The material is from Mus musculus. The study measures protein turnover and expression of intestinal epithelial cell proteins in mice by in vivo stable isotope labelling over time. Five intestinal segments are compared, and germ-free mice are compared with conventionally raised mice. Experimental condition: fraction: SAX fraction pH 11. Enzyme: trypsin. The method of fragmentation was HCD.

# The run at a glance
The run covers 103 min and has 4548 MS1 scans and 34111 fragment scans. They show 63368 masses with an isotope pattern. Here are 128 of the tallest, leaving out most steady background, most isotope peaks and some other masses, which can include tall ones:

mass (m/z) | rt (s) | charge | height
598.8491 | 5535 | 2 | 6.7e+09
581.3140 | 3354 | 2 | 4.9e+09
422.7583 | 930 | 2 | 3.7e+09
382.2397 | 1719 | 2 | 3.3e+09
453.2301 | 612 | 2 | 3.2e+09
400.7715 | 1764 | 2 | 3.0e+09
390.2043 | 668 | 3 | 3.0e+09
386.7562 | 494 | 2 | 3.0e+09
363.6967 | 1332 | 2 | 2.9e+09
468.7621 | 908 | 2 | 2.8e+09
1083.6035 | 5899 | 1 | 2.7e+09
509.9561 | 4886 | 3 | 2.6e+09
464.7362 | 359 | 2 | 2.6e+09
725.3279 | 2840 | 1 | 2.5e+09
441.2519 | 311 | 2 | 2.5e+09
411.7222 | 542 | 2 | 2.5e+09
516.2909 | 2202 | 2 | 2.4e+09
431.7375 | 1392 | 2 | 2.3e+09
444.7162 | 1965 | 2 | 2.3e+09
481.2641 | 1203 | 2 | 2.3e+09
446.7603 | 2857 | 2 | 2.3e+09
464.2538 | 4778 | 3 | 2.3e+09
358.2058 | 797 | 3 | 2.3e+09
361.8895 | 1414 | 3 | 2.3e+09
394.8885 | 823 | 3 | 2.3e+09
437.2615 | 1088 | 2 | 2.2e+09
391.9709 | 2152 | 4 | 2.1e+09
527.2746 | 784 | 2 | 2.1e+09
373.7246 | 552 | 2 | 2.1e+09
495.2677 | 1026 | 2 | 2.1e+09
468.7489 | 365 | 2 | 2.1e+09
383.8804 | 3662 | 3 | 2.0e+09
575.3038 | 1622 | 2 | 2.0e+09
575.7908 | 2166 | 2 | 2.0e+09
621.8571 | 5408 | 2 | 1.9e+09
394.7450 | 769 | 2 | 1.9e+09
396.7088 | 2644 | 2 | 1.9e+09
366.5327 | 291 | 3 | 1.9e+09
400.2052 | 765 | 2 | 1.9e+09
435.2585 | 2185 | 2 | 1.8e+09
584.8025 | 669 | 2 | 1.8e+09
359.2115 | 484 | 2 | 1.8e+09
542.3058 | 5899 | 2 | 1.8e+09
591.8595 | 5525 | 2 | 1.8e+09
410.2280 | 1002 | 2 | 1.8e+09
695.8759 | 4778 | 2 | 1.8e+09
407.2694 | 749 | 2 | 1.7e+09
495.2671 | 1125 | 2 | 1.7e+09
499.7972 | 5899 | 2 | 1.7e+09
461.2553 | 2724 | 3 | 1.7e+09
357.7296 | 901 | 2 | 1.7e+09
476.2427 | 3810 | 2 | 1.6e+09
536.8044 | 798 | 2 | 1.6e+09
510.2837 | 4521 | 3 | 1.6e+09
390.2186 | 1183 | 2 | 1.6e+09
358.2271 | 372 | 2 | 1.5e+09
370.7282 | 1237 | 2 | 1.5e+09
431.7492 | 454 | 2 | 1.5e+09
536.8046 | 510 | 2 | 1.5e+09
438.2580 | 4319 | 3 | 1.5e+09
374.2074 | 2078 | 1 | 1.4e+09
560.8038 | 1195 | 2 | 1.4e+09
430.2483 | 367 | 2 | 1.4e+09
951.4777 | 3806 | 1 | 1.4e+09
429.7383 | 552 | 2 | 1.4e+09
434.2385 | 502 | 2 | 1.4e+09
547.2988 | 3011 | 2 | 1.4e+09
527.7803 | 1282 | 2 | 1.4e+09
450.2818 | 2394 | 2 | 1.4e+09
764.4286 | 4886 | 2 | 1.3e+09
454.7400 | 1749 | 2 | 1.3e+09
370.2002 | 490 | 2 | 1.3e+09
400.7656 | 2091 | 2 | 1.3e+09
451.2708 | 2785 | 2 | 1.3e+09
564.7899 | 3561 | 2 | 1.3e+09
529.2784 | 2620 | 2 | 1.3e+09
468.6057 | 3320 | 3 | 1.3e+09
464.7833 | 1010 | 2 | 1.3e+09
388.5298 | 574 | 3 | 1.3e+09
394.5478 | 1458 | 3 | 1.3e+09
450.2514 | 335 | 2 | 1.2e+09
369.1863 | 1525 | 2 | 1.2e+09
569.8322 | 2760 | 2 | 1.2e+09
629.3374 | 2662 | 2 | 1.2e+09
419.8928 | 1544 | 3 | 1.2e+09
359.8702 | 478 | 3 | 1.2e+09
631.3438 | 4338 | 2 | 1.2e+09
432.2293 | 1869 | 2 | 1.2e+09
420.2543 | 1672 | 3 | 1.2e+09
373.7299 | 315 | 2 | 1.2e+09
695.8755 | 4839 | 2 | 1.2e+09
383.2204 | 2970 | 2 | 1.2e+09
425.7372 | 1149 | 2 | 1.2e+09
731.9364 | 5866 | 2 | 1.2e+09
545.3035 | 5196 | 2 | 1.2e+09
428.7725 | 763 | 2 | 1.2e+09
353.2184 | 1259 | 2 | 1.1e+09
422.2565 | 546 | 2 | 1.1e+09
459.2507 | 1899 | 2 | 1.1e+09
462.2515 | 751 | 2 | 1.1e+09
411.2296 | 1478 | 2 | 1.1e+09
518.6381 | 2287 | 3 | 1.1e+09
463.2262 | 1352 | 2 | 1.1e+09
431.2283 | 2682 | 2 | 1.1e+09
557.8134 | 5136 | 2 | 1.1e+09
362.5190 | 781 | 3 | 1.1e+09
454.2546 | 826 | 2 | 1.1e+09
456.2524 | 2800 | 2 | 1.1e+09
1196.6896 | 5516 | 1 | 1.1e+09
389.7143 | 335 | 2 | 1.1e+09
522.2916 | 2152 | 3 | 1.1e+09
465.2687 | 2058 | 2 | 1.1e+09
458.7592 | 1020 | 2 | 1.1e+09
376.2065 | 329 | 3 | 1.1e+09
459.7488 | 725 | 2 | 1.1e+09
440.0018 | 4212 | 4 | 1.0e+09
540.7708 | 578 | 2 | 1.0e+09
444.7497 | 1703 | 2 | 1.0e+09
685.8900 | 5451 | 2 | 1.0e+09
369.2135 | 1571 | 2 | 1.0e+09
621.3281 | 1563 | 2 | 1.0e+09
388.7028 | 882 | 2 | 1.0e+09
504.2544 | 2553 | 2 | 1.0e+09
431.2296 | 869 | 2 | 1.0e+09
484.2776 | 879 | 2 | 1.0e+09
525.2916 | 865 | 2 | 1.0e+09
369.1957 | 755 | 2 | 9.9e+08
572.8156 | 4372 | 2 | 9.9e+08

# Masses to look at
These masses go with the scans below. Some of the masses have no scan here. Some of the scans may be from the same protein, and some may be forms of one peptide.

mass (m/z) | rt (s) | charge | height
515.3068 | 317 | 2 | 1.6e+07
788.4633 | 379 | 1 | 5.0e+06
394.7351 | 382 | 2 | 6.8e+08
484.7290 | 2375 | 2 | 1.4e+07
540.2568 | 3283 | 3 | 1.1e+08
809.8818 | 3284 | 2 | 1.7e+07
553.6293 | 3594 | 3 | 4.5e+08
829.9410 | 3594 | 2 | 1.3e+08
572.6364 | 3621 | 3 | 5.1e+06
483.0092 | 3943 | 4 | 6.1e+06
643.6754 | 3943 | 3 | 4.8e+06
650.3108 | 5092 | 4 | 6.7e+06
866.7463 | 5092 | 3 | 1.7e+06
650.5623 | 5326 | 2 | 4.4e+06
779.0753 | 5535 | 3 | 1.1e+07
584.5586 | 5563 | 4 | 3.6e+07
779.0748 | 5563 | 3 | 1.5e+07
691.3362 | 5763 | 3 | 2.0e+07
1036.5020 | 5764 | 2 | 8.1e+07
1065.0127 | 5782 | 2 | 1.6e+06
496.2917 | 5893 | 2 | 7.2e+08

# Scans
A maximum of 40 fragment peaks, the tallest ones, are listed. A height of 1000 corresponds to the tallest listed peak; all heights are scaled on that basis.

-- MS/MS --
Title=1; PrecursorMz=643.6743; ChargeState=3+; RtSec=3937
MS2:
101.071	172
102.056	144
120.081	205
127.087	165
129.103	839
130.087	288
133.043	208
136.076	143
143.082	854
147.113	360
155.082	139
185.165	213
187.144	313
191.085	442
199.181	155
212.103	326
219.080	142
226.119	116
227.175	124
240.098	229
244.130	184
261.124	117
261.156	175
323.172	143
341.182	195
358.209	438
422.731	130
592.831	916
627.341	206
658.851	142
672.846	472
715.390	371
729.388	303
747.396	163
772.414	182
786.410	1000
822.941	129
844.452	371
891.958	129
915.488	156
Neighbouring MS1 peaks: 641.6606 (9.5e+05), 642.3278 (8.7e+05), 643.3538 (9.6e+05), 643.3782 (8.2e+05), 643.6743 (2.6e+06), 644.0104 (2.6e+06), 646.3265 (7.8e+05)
Top hit: FPRARALGVTDC(cam)LNPNK
Confidence: fairly high, 90%
From: Alcohol dehydrogenase 6A (class V) (Adh6a, E9Q5Z6)
Matched peaks: 147.11 = y1; 261.16 = y2; 358.21 = y3; 592.83 = b11^2; 672.85 = b12^2; 729.39 = b13^2; 786.41 = b14^2; 891.96 = b16^2; 129.10 = y1-H2O; 130.09 = y1-NH3; 244.13 = y2-NH3; 341.18 = y3-NH3; 212.10 = int NP; 120.08 = imm. F; 133.04 = imm. C(cam)

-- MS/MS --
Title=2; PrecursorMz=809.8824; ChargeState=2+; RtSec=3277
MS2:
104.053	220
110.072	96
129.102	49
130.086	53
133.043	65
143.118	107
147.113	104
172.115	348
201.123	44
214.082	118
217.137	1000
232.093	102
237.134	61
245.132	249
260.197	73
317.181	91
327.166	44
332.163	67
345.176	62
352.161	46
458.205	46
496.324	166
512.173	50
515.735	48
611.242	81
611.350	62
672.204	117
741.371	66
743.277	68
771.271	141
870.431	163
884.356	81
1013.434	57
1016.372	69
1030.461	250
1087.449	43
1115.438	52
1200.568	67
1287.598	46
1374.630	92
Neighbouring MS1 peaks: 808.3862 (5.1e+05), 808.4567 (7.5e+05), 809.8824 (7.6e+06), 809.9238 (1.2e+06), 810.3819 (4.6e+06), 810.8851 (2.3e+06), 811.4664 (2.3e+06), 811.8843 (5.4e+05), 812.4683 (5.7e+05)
Top hit: MISSGIC(cam)GSDDHVLK
Confidence: high, 99%
From: Alcohol dehydrogenase 6A (class V) (Adh6a, E9Q5Z6)
Matched peaks: 147.11 = y1; 260.20 = y2; 496.32 = y4; 611.35 = y5; 870.43 = y8; 1030.46 = y9; 515.74 = y9^2; 1200.57 = y11; 1287.60 = y12; 1374.63 = y13; 245.13 = b2; 332.16 = b3; 129.10 = y1-H2O; 130.09 = y1-NH3; 1013.43 = y9-NH3; 458.21 = b5-H2O; 217.14 = a2; 201.12 = int IS; 214.08 = int SSG-H2O; 232.09 = int SSG; 237.13 = int HV; 345.18 = int ISSG; 352.16 = int DHV; 104.05 = imm. M; 110.07 = imm. H; 133.04 = imm. C(cam)

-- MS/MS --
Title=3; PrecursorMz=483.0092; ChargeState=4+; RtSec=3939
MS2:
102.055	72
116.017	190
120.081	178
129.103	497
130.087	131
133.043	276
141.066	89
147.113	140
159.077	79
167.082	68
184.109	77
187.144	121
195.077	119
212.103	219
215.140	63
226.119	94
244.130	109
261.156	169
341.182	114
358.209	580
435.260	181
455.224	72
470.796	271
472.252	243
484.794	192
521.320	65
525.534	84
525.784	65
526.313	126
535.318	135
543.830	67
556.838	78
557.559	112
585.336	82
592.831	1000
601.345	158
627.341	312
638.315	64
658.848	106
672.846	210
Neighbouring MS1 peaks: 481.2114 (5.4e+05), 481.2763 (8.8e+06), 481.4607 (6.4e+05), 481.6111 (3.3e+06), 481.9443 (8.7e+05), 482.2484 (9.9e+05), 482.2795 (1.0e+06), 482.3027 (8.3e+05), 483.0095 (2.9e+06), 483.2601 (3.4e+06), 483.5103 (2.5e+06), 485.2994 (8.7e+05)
The same neutral mass as scan 1, in a different charge state and at about the same time. The peaks in common include scan 1's b11^2, b12^2, y1, y2 and y3.
Top hit: FPRARALGVTDC(cam)LNPNK
Confidence: high, 99%
From: Alcohol dehydrogenase 6A (class V) (Adh6a, E9Q5Z6)
Matched peaks: 147.11 = y1; 261.16 = y2; 358.21 = y3; 472.25 = y4; 585.34 = y5; 435.26 = b8^2; 484.79 = b9^2; 535.32 = b10^2; 592.83 = b11^2; 672.85 = b12^2; 129.10 = y1-H2O; 130.09 = y1-NH3; 244.13 = y2-NH3; 341.18 = y3-NH3; 455.22 = y4-NH3; 526.31 = b10-H2O^2; 184.11 = int NP-CO; 212.10 = int NP; 120.08 = imm. F; 133.04 = imm. C(cam)

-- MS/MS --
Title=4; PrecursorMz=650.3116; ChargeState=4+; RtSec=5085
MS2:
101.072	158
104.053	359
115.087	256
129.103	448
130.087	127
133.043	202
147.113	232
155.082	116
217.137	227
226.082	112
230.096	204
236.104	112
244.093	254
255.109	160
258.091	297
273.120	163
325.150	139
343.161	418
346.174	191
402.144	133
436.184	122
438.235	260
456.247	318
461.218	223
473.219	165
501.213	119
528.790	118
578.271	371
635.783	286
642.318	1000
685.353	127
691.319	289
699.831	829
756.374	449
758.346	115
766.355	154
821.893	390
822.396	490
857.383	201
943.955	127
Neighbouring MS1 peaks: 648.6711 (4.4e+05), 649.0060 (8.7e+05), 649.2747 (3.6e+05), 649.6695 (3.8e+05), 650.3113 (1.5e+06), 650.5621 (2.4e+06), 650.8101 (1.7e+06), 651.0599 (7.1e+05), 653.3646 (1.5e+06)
Top hit: QDVLPC(cam)SGVMLDGTSRFSC(cam)RGQK
Confidence: fairly high, 90%
From: Alcohol dehydrogenase 6A (class V) (Adh6a, E9Q5Z6)
Matched peaks: 147.11 = y1; 642.32 = y11^2; 699.83 = y12^2; 756.37 = y13^2; 821.89 = y14^2; 244.09 = b2; 343.16 = b3; 456.25 = b4; 857.38 = b8; 129.10 = y1-H2O; 130.09 = y1-NH3; 691.32 = y12-NH3^2; 226.08 = b2-H2O; 325.15 = b3-H2O; 438.24 = b4-H2O; 101.07 = a1; 230.10 = int PC(cam)-CO; 258.09 = int PC(cam); 402.14 = int PC(cam)SG; 501.21 = int PC(cam)SGV; 104.05 = imm. M; 133.04 = imm. C(cam); 822.40 = y14^2 13C

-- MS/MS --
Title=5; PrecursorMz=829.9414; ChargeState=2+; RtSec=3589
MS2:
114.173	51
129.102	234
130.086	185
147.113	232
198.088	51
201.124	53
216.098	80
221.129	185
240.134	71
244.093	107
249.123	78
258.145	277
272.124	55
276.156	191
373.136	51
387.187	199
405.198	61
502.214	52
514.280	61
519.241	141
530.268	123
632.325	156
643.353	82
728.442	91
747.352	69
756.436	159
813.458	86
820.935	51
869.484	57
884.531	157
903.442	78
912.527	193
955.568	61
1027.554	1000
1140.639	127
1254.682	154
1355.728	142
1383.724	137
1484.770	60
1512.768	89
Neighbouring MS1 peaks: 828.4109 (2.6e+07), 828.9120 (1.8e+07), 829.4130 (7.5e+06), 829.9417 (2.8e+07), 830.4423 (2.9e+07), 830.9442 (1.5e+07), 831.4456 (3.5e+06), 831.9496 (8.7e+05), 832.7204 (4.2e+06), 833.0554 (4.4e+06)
Top hit: ASGASRIIGVDINEEK
Confidence: high, 99%
From: Alcohol dehydrogenase 6A (class V) (Adh6a, E9Q5Z6)
Matched peaks: 147.11 = y1; 276.16 = y2; 405.20 = y3; 519.24 = y4; 632.33 = y5; 747.35 = y6; 903.44 = y8; 216.10 = b3; 530.27 = b6; 643.35 = b7; 756.44 = b8; 813.46 = b9; 912.53 = b10; 1027.55 = b11; 514.28 = b11^2; 1140.64 = b12; 1254.68 = b13; 1383.72 = b14; 1512.77 = b15; 129.10 = y1-H2O; 130.09 = y1-NH3; 258.15 = y2-H2O; 387.19 = y3-H2O; 502.21 = y4-NH3; 1355.73 = y12-NH3; 198.09 = b3-H2O; 728.44 = a8; 884.53 = a10; 1484.77 = a15; 820.94 = p-H2O^2; 244.09 = int NE; 272.12 = int GVD; 373.14 = int NEE

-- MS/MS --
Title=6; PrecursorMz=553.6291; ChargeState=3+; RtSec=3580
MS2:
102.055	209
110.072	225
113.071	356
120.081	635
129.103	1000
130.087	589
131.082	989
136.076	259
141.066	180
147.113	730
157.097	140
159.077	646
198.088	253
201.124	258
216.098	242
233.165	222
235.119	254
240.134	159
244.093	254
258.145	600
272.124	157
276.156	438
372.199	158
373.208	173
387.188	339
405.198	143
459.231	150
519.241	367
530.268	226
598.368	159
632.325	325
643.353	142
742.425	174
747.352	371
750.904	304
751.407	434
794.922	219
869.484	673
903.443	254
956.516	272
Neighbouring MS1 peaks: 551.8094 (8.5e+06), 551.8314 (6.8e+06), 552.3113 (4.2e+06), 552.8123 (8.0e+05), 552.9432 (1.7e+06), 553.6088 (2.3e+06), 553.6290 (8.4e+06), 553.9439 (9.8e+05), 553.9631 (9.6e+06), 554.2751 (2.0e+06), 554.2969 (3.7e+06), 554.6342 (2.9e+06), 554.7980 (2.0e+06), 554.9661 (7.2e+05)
Same neutral mass as scan 5, in a different charge state and at about the same time. Recurring here: that scan's b7, y1, y2, y3, y4, y5, y6 and y8.
Top hit: ASGASRIIGVDINEEK
Confidence: high, 99%
From: Alcohol dehydrogenase 6A (class V) (Adh6a, E9Q5Z6)
Matched peaks: 147.11 = y1; 276.16 = y2; 405.20 = y3; 519.24 = y4; 632.33 = y5; 747.35 = y6; 903.44 = y8; 750.90 = y14^2; 159.08 = b2; 216.10 = b3; 530.27 = b6; 643.35 = b7; 129.10 = y1-H2O; 130.09 = y1-NH3; 258.15 = y2-H2O; 387.19 = y3-H2O; 141.07 = b2-H2O; 198.09 = b3-H2O; 131.08 = a2; 157.10 = int GV; 244.09 = int NE; 272.12 = int GVD; 372.20 = int GASR; 102.06 = imm. E; 751.41 = y14^2 13C

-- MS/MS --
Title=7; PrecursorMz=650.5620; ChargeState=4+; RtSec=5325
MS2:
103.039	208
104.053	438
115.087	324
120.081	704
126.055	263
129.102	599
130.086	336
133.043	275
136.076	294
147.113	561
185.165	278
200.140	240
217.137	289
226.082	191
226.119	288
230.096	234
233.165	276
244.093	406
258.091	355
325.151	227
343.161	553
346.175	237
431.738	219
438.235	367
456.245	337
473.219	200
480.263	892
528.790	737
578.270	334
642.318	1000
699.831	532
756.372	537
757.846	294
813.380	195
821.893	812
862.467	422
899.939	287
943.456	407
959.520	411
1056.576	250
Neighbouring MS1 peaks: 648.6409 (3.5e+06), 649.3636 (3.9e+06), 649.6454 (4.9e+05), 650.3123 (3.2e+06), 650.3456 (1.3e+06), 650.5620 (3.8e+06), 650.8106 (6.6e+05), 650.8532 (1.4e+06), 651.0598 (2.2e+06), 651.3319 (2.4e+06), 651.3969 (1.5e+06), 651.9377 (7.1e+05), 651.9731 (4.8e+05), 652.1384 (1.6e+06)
Top hit: QDVLPC(cam)SGVMLDGTSRFSC(cam)RGQK isolated at M+1
Confidence: fairly high, 90%
From: Alcohol dehydrogenase 6A (class V) (Adh6a, E9Q5Z6)
Matched peaks: 147.11 = y1; 642.32 = y11^2; 699.83 = y12^2; 756.37 = y13^2; 821.89 = y14^2; 899.94 = y16^2; 943.46 = y17^2; 244.09 = b2; 343.16 = b3; 456.25 = b4; 129.10 = y1-H2O; 130.09 = y1-NH3; 813.38 = y14-NH3^2; 226.08 = b2-H2O; 325.15 = b3-H2O; 438.24 = b4-H2O; 230.10 = int PC(cam)-CO; 258.09 = int PC(cam); 104.05 = imm. M; 120.08 = imm. F; 133.04 = imm. C(cam)

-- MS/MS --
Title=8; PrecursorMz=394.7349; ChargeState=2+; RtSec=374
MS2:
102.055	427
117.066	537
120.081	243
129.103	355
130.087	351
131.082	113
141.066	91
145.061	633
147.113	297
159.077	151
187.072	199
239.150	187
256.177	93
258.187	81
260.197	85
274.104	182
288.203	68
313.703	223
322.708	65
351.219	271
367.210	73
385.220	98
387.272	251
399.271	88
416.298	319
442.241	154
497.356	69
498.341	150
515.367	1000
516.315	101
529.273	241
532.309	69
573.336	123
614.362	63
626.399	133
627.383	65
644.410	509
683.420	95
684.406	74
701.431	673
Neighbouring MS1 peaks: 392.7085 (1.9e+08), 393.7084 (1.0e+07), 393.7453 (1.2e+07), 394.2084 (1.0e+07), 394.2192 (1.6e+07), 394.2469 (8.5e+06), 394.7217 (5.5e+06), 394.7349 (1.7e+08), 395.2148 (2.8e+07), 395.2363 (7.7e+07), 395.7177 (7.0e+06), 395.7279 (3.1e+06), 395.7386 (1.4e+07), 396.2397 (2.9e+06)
Top hit: SGEVRIK
Confidence: high, 98%
From: Alcohol dehydrogenase 6A (class V) (Adh6a, E9Q5Z6)
Matched peaks: 147.11 = y1; 260.20 = y2; 416.30 = y3; 515.37 = y4; 258.19 = y4^2; 644.41 = y5; 322.71 = y5^2; 701.43 = y6; 351.22 = y6^2; 145.06 = b2; 274.10 = b3; 529.27 = b5; 129.10 = y1-H2O; 130.09 = y1-NH3; 399.27 = y3-NH3; 497.36 = y4-H2O; 498.34 = y4-NH3; 626.40 = y5-H2O; 627.38 = y5-NH3; 313.70 = y5-H2O^2; 683.42 = y6-H2O; 684.41 = y6-NH3; 117.07 = a2; 159.08 = int GE-CO; 187.07 = int GE; 256.18 = int VR; 367.21 = int EVR-H2O; 385.22 = int EVR; 442.24 = int GEVR; 102.06 = imm. E

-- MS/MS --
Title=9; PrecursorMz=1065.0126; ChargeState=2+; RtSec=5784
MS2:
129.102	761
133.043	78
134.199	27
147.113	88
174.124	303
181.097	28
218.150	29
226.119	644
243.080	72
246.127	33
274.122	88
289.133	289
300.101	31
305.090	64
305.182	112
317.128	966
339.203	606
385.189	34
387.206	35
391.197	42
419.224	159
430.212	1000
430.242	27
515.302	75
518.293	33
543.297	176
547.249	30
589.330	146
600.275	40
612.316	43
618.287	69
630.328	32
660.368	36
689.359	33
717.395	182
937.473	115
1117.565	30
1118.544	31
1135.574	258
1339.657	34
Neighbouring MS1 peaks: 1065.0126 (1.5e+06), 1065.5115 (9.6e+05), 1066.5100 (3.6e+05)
Top hit: (cam)-VC(cam)LISC(cam)GFPTGYGAAVNSAK
Confidence: fairly high, 90%
From: Alcohol dehydrogenase 6A (class V) (Adh6a, E9Q5Z6)
Matched peaks: 147.11 = y1; 218.15 = y2; 305.18 = y3; 419.22 = y4; 518.29 = y5; 589.33 = y6; 660.37 = y7; 717.40 = y8; 937.47 = y10; 1135.57 = y12; 1339.66 = y14; 317.13 = b2; 430.21 = b3; 543.30 = b4; 630.33 = b5; 1117.57 = y12-H2O; 1118.54 = y12-NH3; 612.32 = b5-H2O; 129.10 = a1; 289.13 = a2; 515.30 = a4; 246.13 = int C(cam)L-CO; 274.12 = int C(cam)L; 305.09 = int SC(cam)G; 387.21 = int C(cam)LI; 547.25 = int PTGYGA; 133.04 = imm. C(cam)

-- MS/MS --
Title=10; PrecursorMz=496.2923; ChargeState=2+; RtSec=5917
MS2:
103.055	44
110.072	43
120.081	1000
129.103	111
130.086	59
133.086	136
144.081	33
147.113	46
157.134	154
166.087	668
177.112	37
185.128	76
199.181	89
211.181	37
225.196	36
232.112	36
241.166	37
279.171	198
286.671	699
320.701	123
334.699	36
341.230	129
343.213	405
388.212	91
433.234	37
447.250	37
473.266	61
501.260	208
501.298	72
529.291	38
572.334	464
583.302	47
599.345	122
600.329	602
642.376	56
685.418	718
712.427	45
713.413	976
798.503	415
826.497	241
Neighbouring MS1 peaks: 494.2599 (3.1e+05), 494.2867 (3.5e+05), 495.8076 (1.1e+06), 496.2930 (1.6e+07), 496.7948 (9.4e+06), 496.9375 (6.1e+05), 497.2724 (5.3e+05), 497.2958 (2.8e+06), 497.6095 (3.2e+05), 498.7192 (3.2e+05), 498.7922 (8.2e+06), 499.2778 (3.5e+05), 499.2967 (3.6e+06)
Top hit: AIRC(cam)VLLF
Confidence: high, 99%
From: Alcohol dehydrogenase 6A (class V) (Adh6a, E9Q5Z6)
Matched peaks: 166.09 = y1; 279.17 = y2; 185.13 = b2; 341.23 = b3; 501.26 = b4; 600.33 = b5; 713.41 = b6; 826.50 = b7; 583.30 = b5-NH3; 157.13 = a2; 473.27 = a4; 572.33 = a5; 685.42 = a6; 798.50 = a7; 529.29 = int IRC(cam)V; 120.08 = imm. F

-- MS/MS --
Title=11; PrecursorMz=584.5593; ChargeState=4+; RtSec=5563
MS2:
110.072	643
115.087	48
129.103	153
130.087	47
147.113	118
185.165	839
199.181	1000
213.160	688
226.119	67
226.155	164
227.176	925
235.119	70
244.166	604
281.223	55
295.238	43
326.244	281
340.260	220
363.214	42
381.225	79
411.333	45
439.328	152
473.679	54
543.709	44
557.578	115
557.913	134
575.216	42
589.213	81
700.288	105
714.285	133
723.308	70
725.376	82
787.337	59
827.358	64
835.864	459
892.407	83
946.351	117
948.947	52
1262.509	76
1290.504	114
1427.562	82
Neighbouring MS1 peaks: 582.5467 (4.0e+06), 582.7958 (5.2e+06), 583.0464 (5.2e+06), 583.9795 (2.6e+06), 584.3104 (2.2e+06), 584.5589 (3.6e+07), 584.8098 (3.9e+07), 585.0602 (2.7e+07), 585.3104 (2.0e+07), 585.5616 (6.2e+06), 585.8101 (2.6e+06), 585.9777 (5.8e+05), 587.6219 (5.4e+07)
Top hit: VLILIIPQC(cam)REC(cam)DAC(cam)LHPK
Confidence: high, 99%
From: Alcohol dehydrogenase 6A (class V) (Adh6a, E9Q5Z6)
Matched peaks: 147.11 = y1; 244.17 = y2; 381.23 = y3; 725.38 = y6; 723.31 = y11^2; 787.34 = y12^2; 835.86 = y13^2; 557.58 = y13^3; 892.41 = y14^2; 948.95 = y15^2; 213.16 = b2; 326.24 = b3; 439.33 = b4; 129.10 = y1-H2O; 130.09 = y1-NH3; 226.16 = y2-H2O; 363.21 = y3-H2O; 827.36 = y13-NH3^2; 185.17 = a2; 411.33 = a4; 199.18 = int LI-CO; 226.12 = int PQ; 227.18 = int LI; 235.12 = int HP; 340.26 = int LIL; 110.07 = imm. H; 557.91 = y13^3 13C

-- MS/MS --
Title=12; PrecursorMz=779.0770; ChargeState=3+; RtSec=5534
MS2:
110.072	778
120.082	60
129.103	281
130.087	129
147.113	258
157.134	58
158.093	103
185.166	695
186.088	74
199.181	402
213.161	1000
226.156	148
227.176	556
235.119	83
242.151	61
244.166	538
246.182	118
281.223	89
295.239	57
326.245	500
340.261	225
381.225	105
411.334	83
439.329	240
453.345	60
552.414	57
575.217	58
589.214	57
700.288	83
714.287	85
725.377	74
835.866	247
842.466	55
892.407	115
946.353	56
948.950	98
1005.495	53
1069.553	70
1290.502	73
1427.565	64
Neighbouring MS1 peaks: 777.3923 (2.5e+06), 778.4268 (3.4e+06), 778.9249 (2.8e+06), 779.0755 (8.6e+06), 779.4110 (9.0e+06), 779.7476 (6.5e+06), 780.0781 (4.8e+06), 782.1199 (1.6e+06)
The same neutral mass as scan 11, at another charge and at about the same time. Shared peaks include scan 11's b4, y1, y2, y3, y6, y13^2, y14^2 and y15^2.
Top hit: VLILIIPQC(cam)REC(cam)DAC(cam)LHPK
Confidence: high, 99%
From: Alcohol dehydrogenase 6A (class V) (Adh6a, E9Q5Z6)
Matched peaks: 147.11 = y1; 244.17 = y2; 381.23 = y3; 725.38 = y6; 835.87 = y13^2; 892.41 = y14^2; 948.95 = y15^2; 1005.50 = y16^2; 213.16 = b2; 326.25 = b3; 439.33 = b4; 552.41 = b5; 129.10 = y1-H2O; 130.09 = y1-NH3; 226.16 = y2-H2O; 185.17 = a2; 411.33 = a4; 199.18 = int LI-CO; 227.18 = int LI; 235.12 = int HP; 340.26 = int LIL; 453.35 = int LILI; 110.07 = imm. H

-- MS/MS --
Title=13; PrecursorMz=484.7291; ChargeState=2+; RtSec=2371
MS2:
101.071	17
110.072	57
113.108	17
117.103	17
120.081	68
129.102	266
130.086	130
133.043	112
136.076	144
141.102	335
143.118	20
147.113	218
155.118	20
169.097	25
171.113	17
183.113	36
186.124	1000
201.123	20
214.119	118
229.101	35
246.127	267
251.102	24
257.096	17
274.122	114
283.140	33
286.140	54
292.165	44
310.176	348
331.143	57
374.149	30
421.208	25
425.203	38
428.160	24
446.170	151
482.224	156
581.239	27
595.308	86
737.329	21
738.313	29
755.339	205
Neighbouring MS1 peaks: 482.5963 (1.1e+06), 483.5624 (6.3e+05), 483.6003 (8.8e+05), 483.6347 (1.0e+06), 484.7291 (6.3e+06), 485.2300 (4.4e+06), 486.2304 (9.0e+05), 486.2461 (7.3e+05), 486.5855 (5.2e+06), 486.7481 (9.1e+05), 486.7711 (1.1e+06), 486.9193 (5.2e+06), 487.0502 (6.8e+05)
Top hit: (cam)-GVC(cam)LGDYK
Confidence: medium, 70%
Other candidates: something unlisted (very low, 30%)
From: Alcohol dehydrogenase 6A (class V) (Adh6a, E9Q5Z6), if the peptide is right
Matched peaks: 147.11 = y1; 310.18 = y2; 425.20 = y3; 482.22 = y4; 595.31 = y5; 755.34 = y6; 214.12 = b2; 374.15 = b3; 129.10 = y1-H2O; 130.09 = y1-NH3; 292.17 = y2-H2O; 737.33 = y6-H2O; 738.31 = y6-NH3; 186.12 = a2; 143.12 = int LG-CO; 171.11 = int LG; 246.13 = int C(cam)L-CO; 274.12 = int C(cam)L; 286.14 = int LGD; 331.14 = int C(cam)LG; 446.17 = int C(cam)LGD; 133.04 = imm. C(cam); 136.08 = imm. Y

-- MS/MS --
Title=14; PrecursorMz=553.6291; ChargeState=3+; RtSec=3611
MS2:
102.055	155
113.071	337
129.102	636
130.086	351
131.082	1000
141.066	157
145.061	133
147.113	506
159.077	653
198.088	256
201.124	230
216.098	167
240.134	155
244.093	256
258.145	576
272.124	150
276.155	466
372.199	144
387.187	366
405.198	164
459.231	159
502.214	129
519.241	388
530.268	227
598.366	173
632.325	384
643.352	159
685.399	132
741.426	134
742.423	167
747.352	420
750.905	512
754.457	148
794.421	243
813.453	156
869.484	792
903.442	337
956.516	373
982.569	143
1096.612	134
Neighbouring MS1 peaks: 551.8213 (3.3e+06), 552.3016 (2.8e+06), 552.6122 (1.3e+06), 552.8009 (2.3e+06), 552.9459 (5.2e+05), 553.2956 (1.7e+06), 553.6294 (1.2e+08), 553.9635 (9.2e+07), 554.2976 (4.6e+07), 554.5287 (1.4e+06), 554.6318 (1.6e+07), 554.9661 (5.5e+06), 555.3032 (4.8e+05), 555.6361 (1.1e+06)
The same precursor as scan 6. Shared peaks include scan 6's y1, y2, y3, y4, y5, y6, y8 and y14^2.
Top hit: ASGASRIIGVDINEEK
Confidence: high, 99%
From: Alcohol dehydrogenase 6A (class V) (Adh6a, E9Q5Z6)
Matched peaks: 147.11 = y1; 276.16 = y2; 405.20 = y3; 519.24 = y4; 632.33 = y5; 747.35 = y6; 903.44 = y8; 750.91 = y14^2; 794.42 = y15^2; 159.08 = b2; 216.10 = b3; 530.27 = b6; 643.35 = b7; 813.45 = b9; 129.10 = y1-H2O; 130.09 = y1-NH3; 258.15 = y2-H2O; 387.19 = y3-H2O; 502.21 = y4-NH3; 141.07 = b2-H2O; 198.09 = b3-H2O; 131.08 = a2; 145.06 = int SG; 244.09 = int NE; 272.12 = int GVD; 372.20 = int GASR; 102.06 = imm. E

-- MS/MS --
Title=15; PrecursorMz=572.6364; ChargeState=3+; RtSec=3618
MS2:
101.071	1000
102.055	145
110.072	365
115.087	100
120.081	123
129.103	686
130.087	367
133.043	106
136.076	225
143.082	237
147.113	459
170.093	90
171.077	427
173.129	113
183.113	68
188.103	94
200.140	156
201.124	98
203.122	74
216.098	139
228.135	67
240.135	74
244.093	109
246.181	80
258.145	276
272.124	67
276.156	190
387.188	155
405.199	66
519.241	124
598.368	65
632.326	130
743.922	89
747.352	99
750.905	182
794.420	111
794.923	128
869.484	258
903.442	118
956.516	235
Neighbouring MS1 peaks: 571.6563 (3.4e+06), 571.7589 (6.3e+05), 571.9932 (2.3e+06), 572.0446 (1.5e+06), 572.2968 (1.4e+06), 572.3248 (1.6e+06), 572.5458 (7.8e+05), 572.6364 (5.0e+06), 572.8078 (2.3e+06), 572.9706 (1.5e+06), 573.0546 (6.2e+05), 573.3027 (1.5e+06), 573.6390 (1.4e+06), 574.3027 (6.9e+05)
Compared with scan 5, the neutral mass is about 57.02 Da heavier. The peaks in common include that scan's y1, y2, y3, y4, y5, y6 and y8.
Top hit: (cam)-ASGASRIIGVDINEEK
Confidence: fairly high, 90%
From: Alcohol dehydrogenase 6A (class V) (Adh6a, E9Q5Z6)
Matched peaks: 147.11 = y1; 276.16 = y2; 405.20 = y3; 519.24 = y4; 632.33 = y5; 747.35 = y6; 903.44 = y8; 750.91 = y14^2; 794.42 = y15^2; 216.10 = b2; 129.10 = y1-H2O; 130.09 = y1-NH3; 258.15 = y2-H2O; 387.19 = y3-H2O; 101.07 = a1; 188.10 = a2; 200.14 = int IN-CO; 228.14 = int IN; 244.09 = int NE; 272.12 = int GVD; 102.06 = imm. E; 794.92 = y15^2 13C

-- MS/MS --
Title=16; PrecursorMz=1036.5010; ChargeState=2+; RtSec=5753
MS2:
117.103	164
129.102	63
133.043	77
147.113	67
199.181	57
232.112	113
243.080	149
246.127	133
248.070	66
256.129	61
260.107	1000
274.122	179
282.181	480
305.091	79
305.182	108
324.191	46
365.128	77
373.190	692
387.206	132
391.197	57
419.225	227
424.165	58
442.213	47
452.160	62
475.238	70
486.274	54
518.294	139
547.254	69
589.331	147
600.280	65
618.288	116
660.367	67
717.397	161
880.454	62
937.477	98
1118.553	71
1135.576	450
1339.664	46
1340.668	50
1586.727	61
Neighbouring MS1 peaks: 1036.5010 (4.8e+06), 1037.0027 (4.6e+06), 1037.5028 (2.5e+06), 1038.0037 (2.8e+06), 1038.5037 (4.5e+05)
Relative to scan 9, this peptide measures about 57.02 Da lighter. Recurring here: scan 9's y3, y4, y5, y6, y7, y10, y12 and y14. Shifted by that mass: scan 9's b2 to 260.11, b3 to 373.19, b4 to 486.27.
Top hit: VC(cam)LISC(cam)GFPTGYGAAVNSAK
Confidence: high, 99%
From: Alcohol dehydrogenase 6A (class V) (Adh6a, E9Q5Z6)
Matched peaks: 147.11 = y1; 305.18 = y3; 419.23 = y4; 518.29 = y5; 589.33 = y6; 660.37 = y7; 880.45 = y9; 937.48 = y10; 1135.58 = y12; 1339.66 = y14; 1586.73 = y16; 260.11 = b2; 373.19 = b3; 486.27 = b4; 129.10 = y1-H2O; 1118.55 = y12-NH3; 232.11 = a2; 246.13 = int C(cam)L-CO; 248.07 = int SC(cam); 256.13 = int PTG; 274.12 = int C(cam)L; 305.09 = int SC(cam)G; 365.13 = int C(cam)GF; 387.21 = int C(cam)LI; 452.16 = int SC(cam)GF; 547.25 = int PTGYGA; 133.04 = imm. C(cam); 1340.67 = y14 13C

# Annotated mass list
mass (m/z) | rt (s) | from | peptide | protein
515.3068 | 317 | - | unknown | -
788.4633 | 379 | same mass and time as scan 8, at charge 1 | SGEVRIK | Adh6a
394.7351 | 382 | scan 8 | SGEVRIK | Adh6a
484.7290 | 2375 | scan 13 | (cam)-GVC(cam)LGDYK (uncertain) | Adh6a, if the peptide is right
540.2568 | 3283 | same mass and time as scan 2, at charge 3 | MISSGIC(cam)GSDDHVLK | Adh6a
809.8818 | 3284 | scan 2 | MISSGIC(cam)GSDDHVLK | Adh6a
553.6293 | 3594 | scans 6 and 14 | ASGASRIIGVDINEEK | Adh6a
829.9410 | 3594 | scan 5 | ASGASRIIGVDINEEK | Adh6a
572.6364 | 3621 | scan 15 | (cam)-ASGASRIIGVDINEEK | Adh6a
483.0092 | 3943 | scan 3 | FPRARALGVTDC(cam)LNPNK | Adh6a
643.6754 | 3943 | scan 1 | FPRARALGVTDC(cam)LNPNK | Adh6a
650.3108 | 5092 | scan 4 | QDVLPC(cam)SGVMLDGTSRFSC(cam)RGQK | Adh6a
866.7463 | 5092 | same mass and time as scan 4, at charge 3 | QDVLPC(cam)SGVMLDGTSRFSC(cam)RGQK | Adh6a
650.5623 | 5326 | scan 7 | QDVLPC(cam)SGVMLDGTSRFSC(cam)RGQK isolated at M+1 | Adh6a
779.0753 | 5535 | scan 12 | VLILIIPQC(cam)REC(cam)DAC(cam)LHPK | Adh6a
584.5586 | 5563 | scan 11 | VLILIIPQC(cam)REC(cam)DAC(cam)LHPK | Adh6a
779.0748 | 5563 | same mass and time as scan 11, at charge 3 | VLILIIPQC(cam)REC(cam)DAC(cam)LHPK | Adh6a
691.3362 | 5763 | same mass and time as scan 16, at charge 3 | VC(cam)LISC(cam)GFPTGYGAAVNSAK | Adh6a
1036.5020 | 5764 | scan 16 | VC(cam)LISC(cam)GFPTGYGAAVNSAK | Adh6a
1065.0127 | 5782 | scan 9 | (cam)-VC(cam)LISC(cam)GFPTGYGAAVNSAK | Adh6a
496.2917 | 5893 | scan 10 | AIRC(cam)VLLF | Adh6a

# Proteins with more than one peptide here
- Scans 1, 2, 3, 4, 5, 6, 7, 8, 9, 10, 11, 12, 14, 15 and 16: 8 peptides of Alcohol dehydrogenase 6A (class V) (Adh6a, E9Q5Z6). These scans cover residues 34-55, 90-108, 115-137, 170-189, 214-246 and 368-375 of its 375 residues. Scan 13 may belong here too.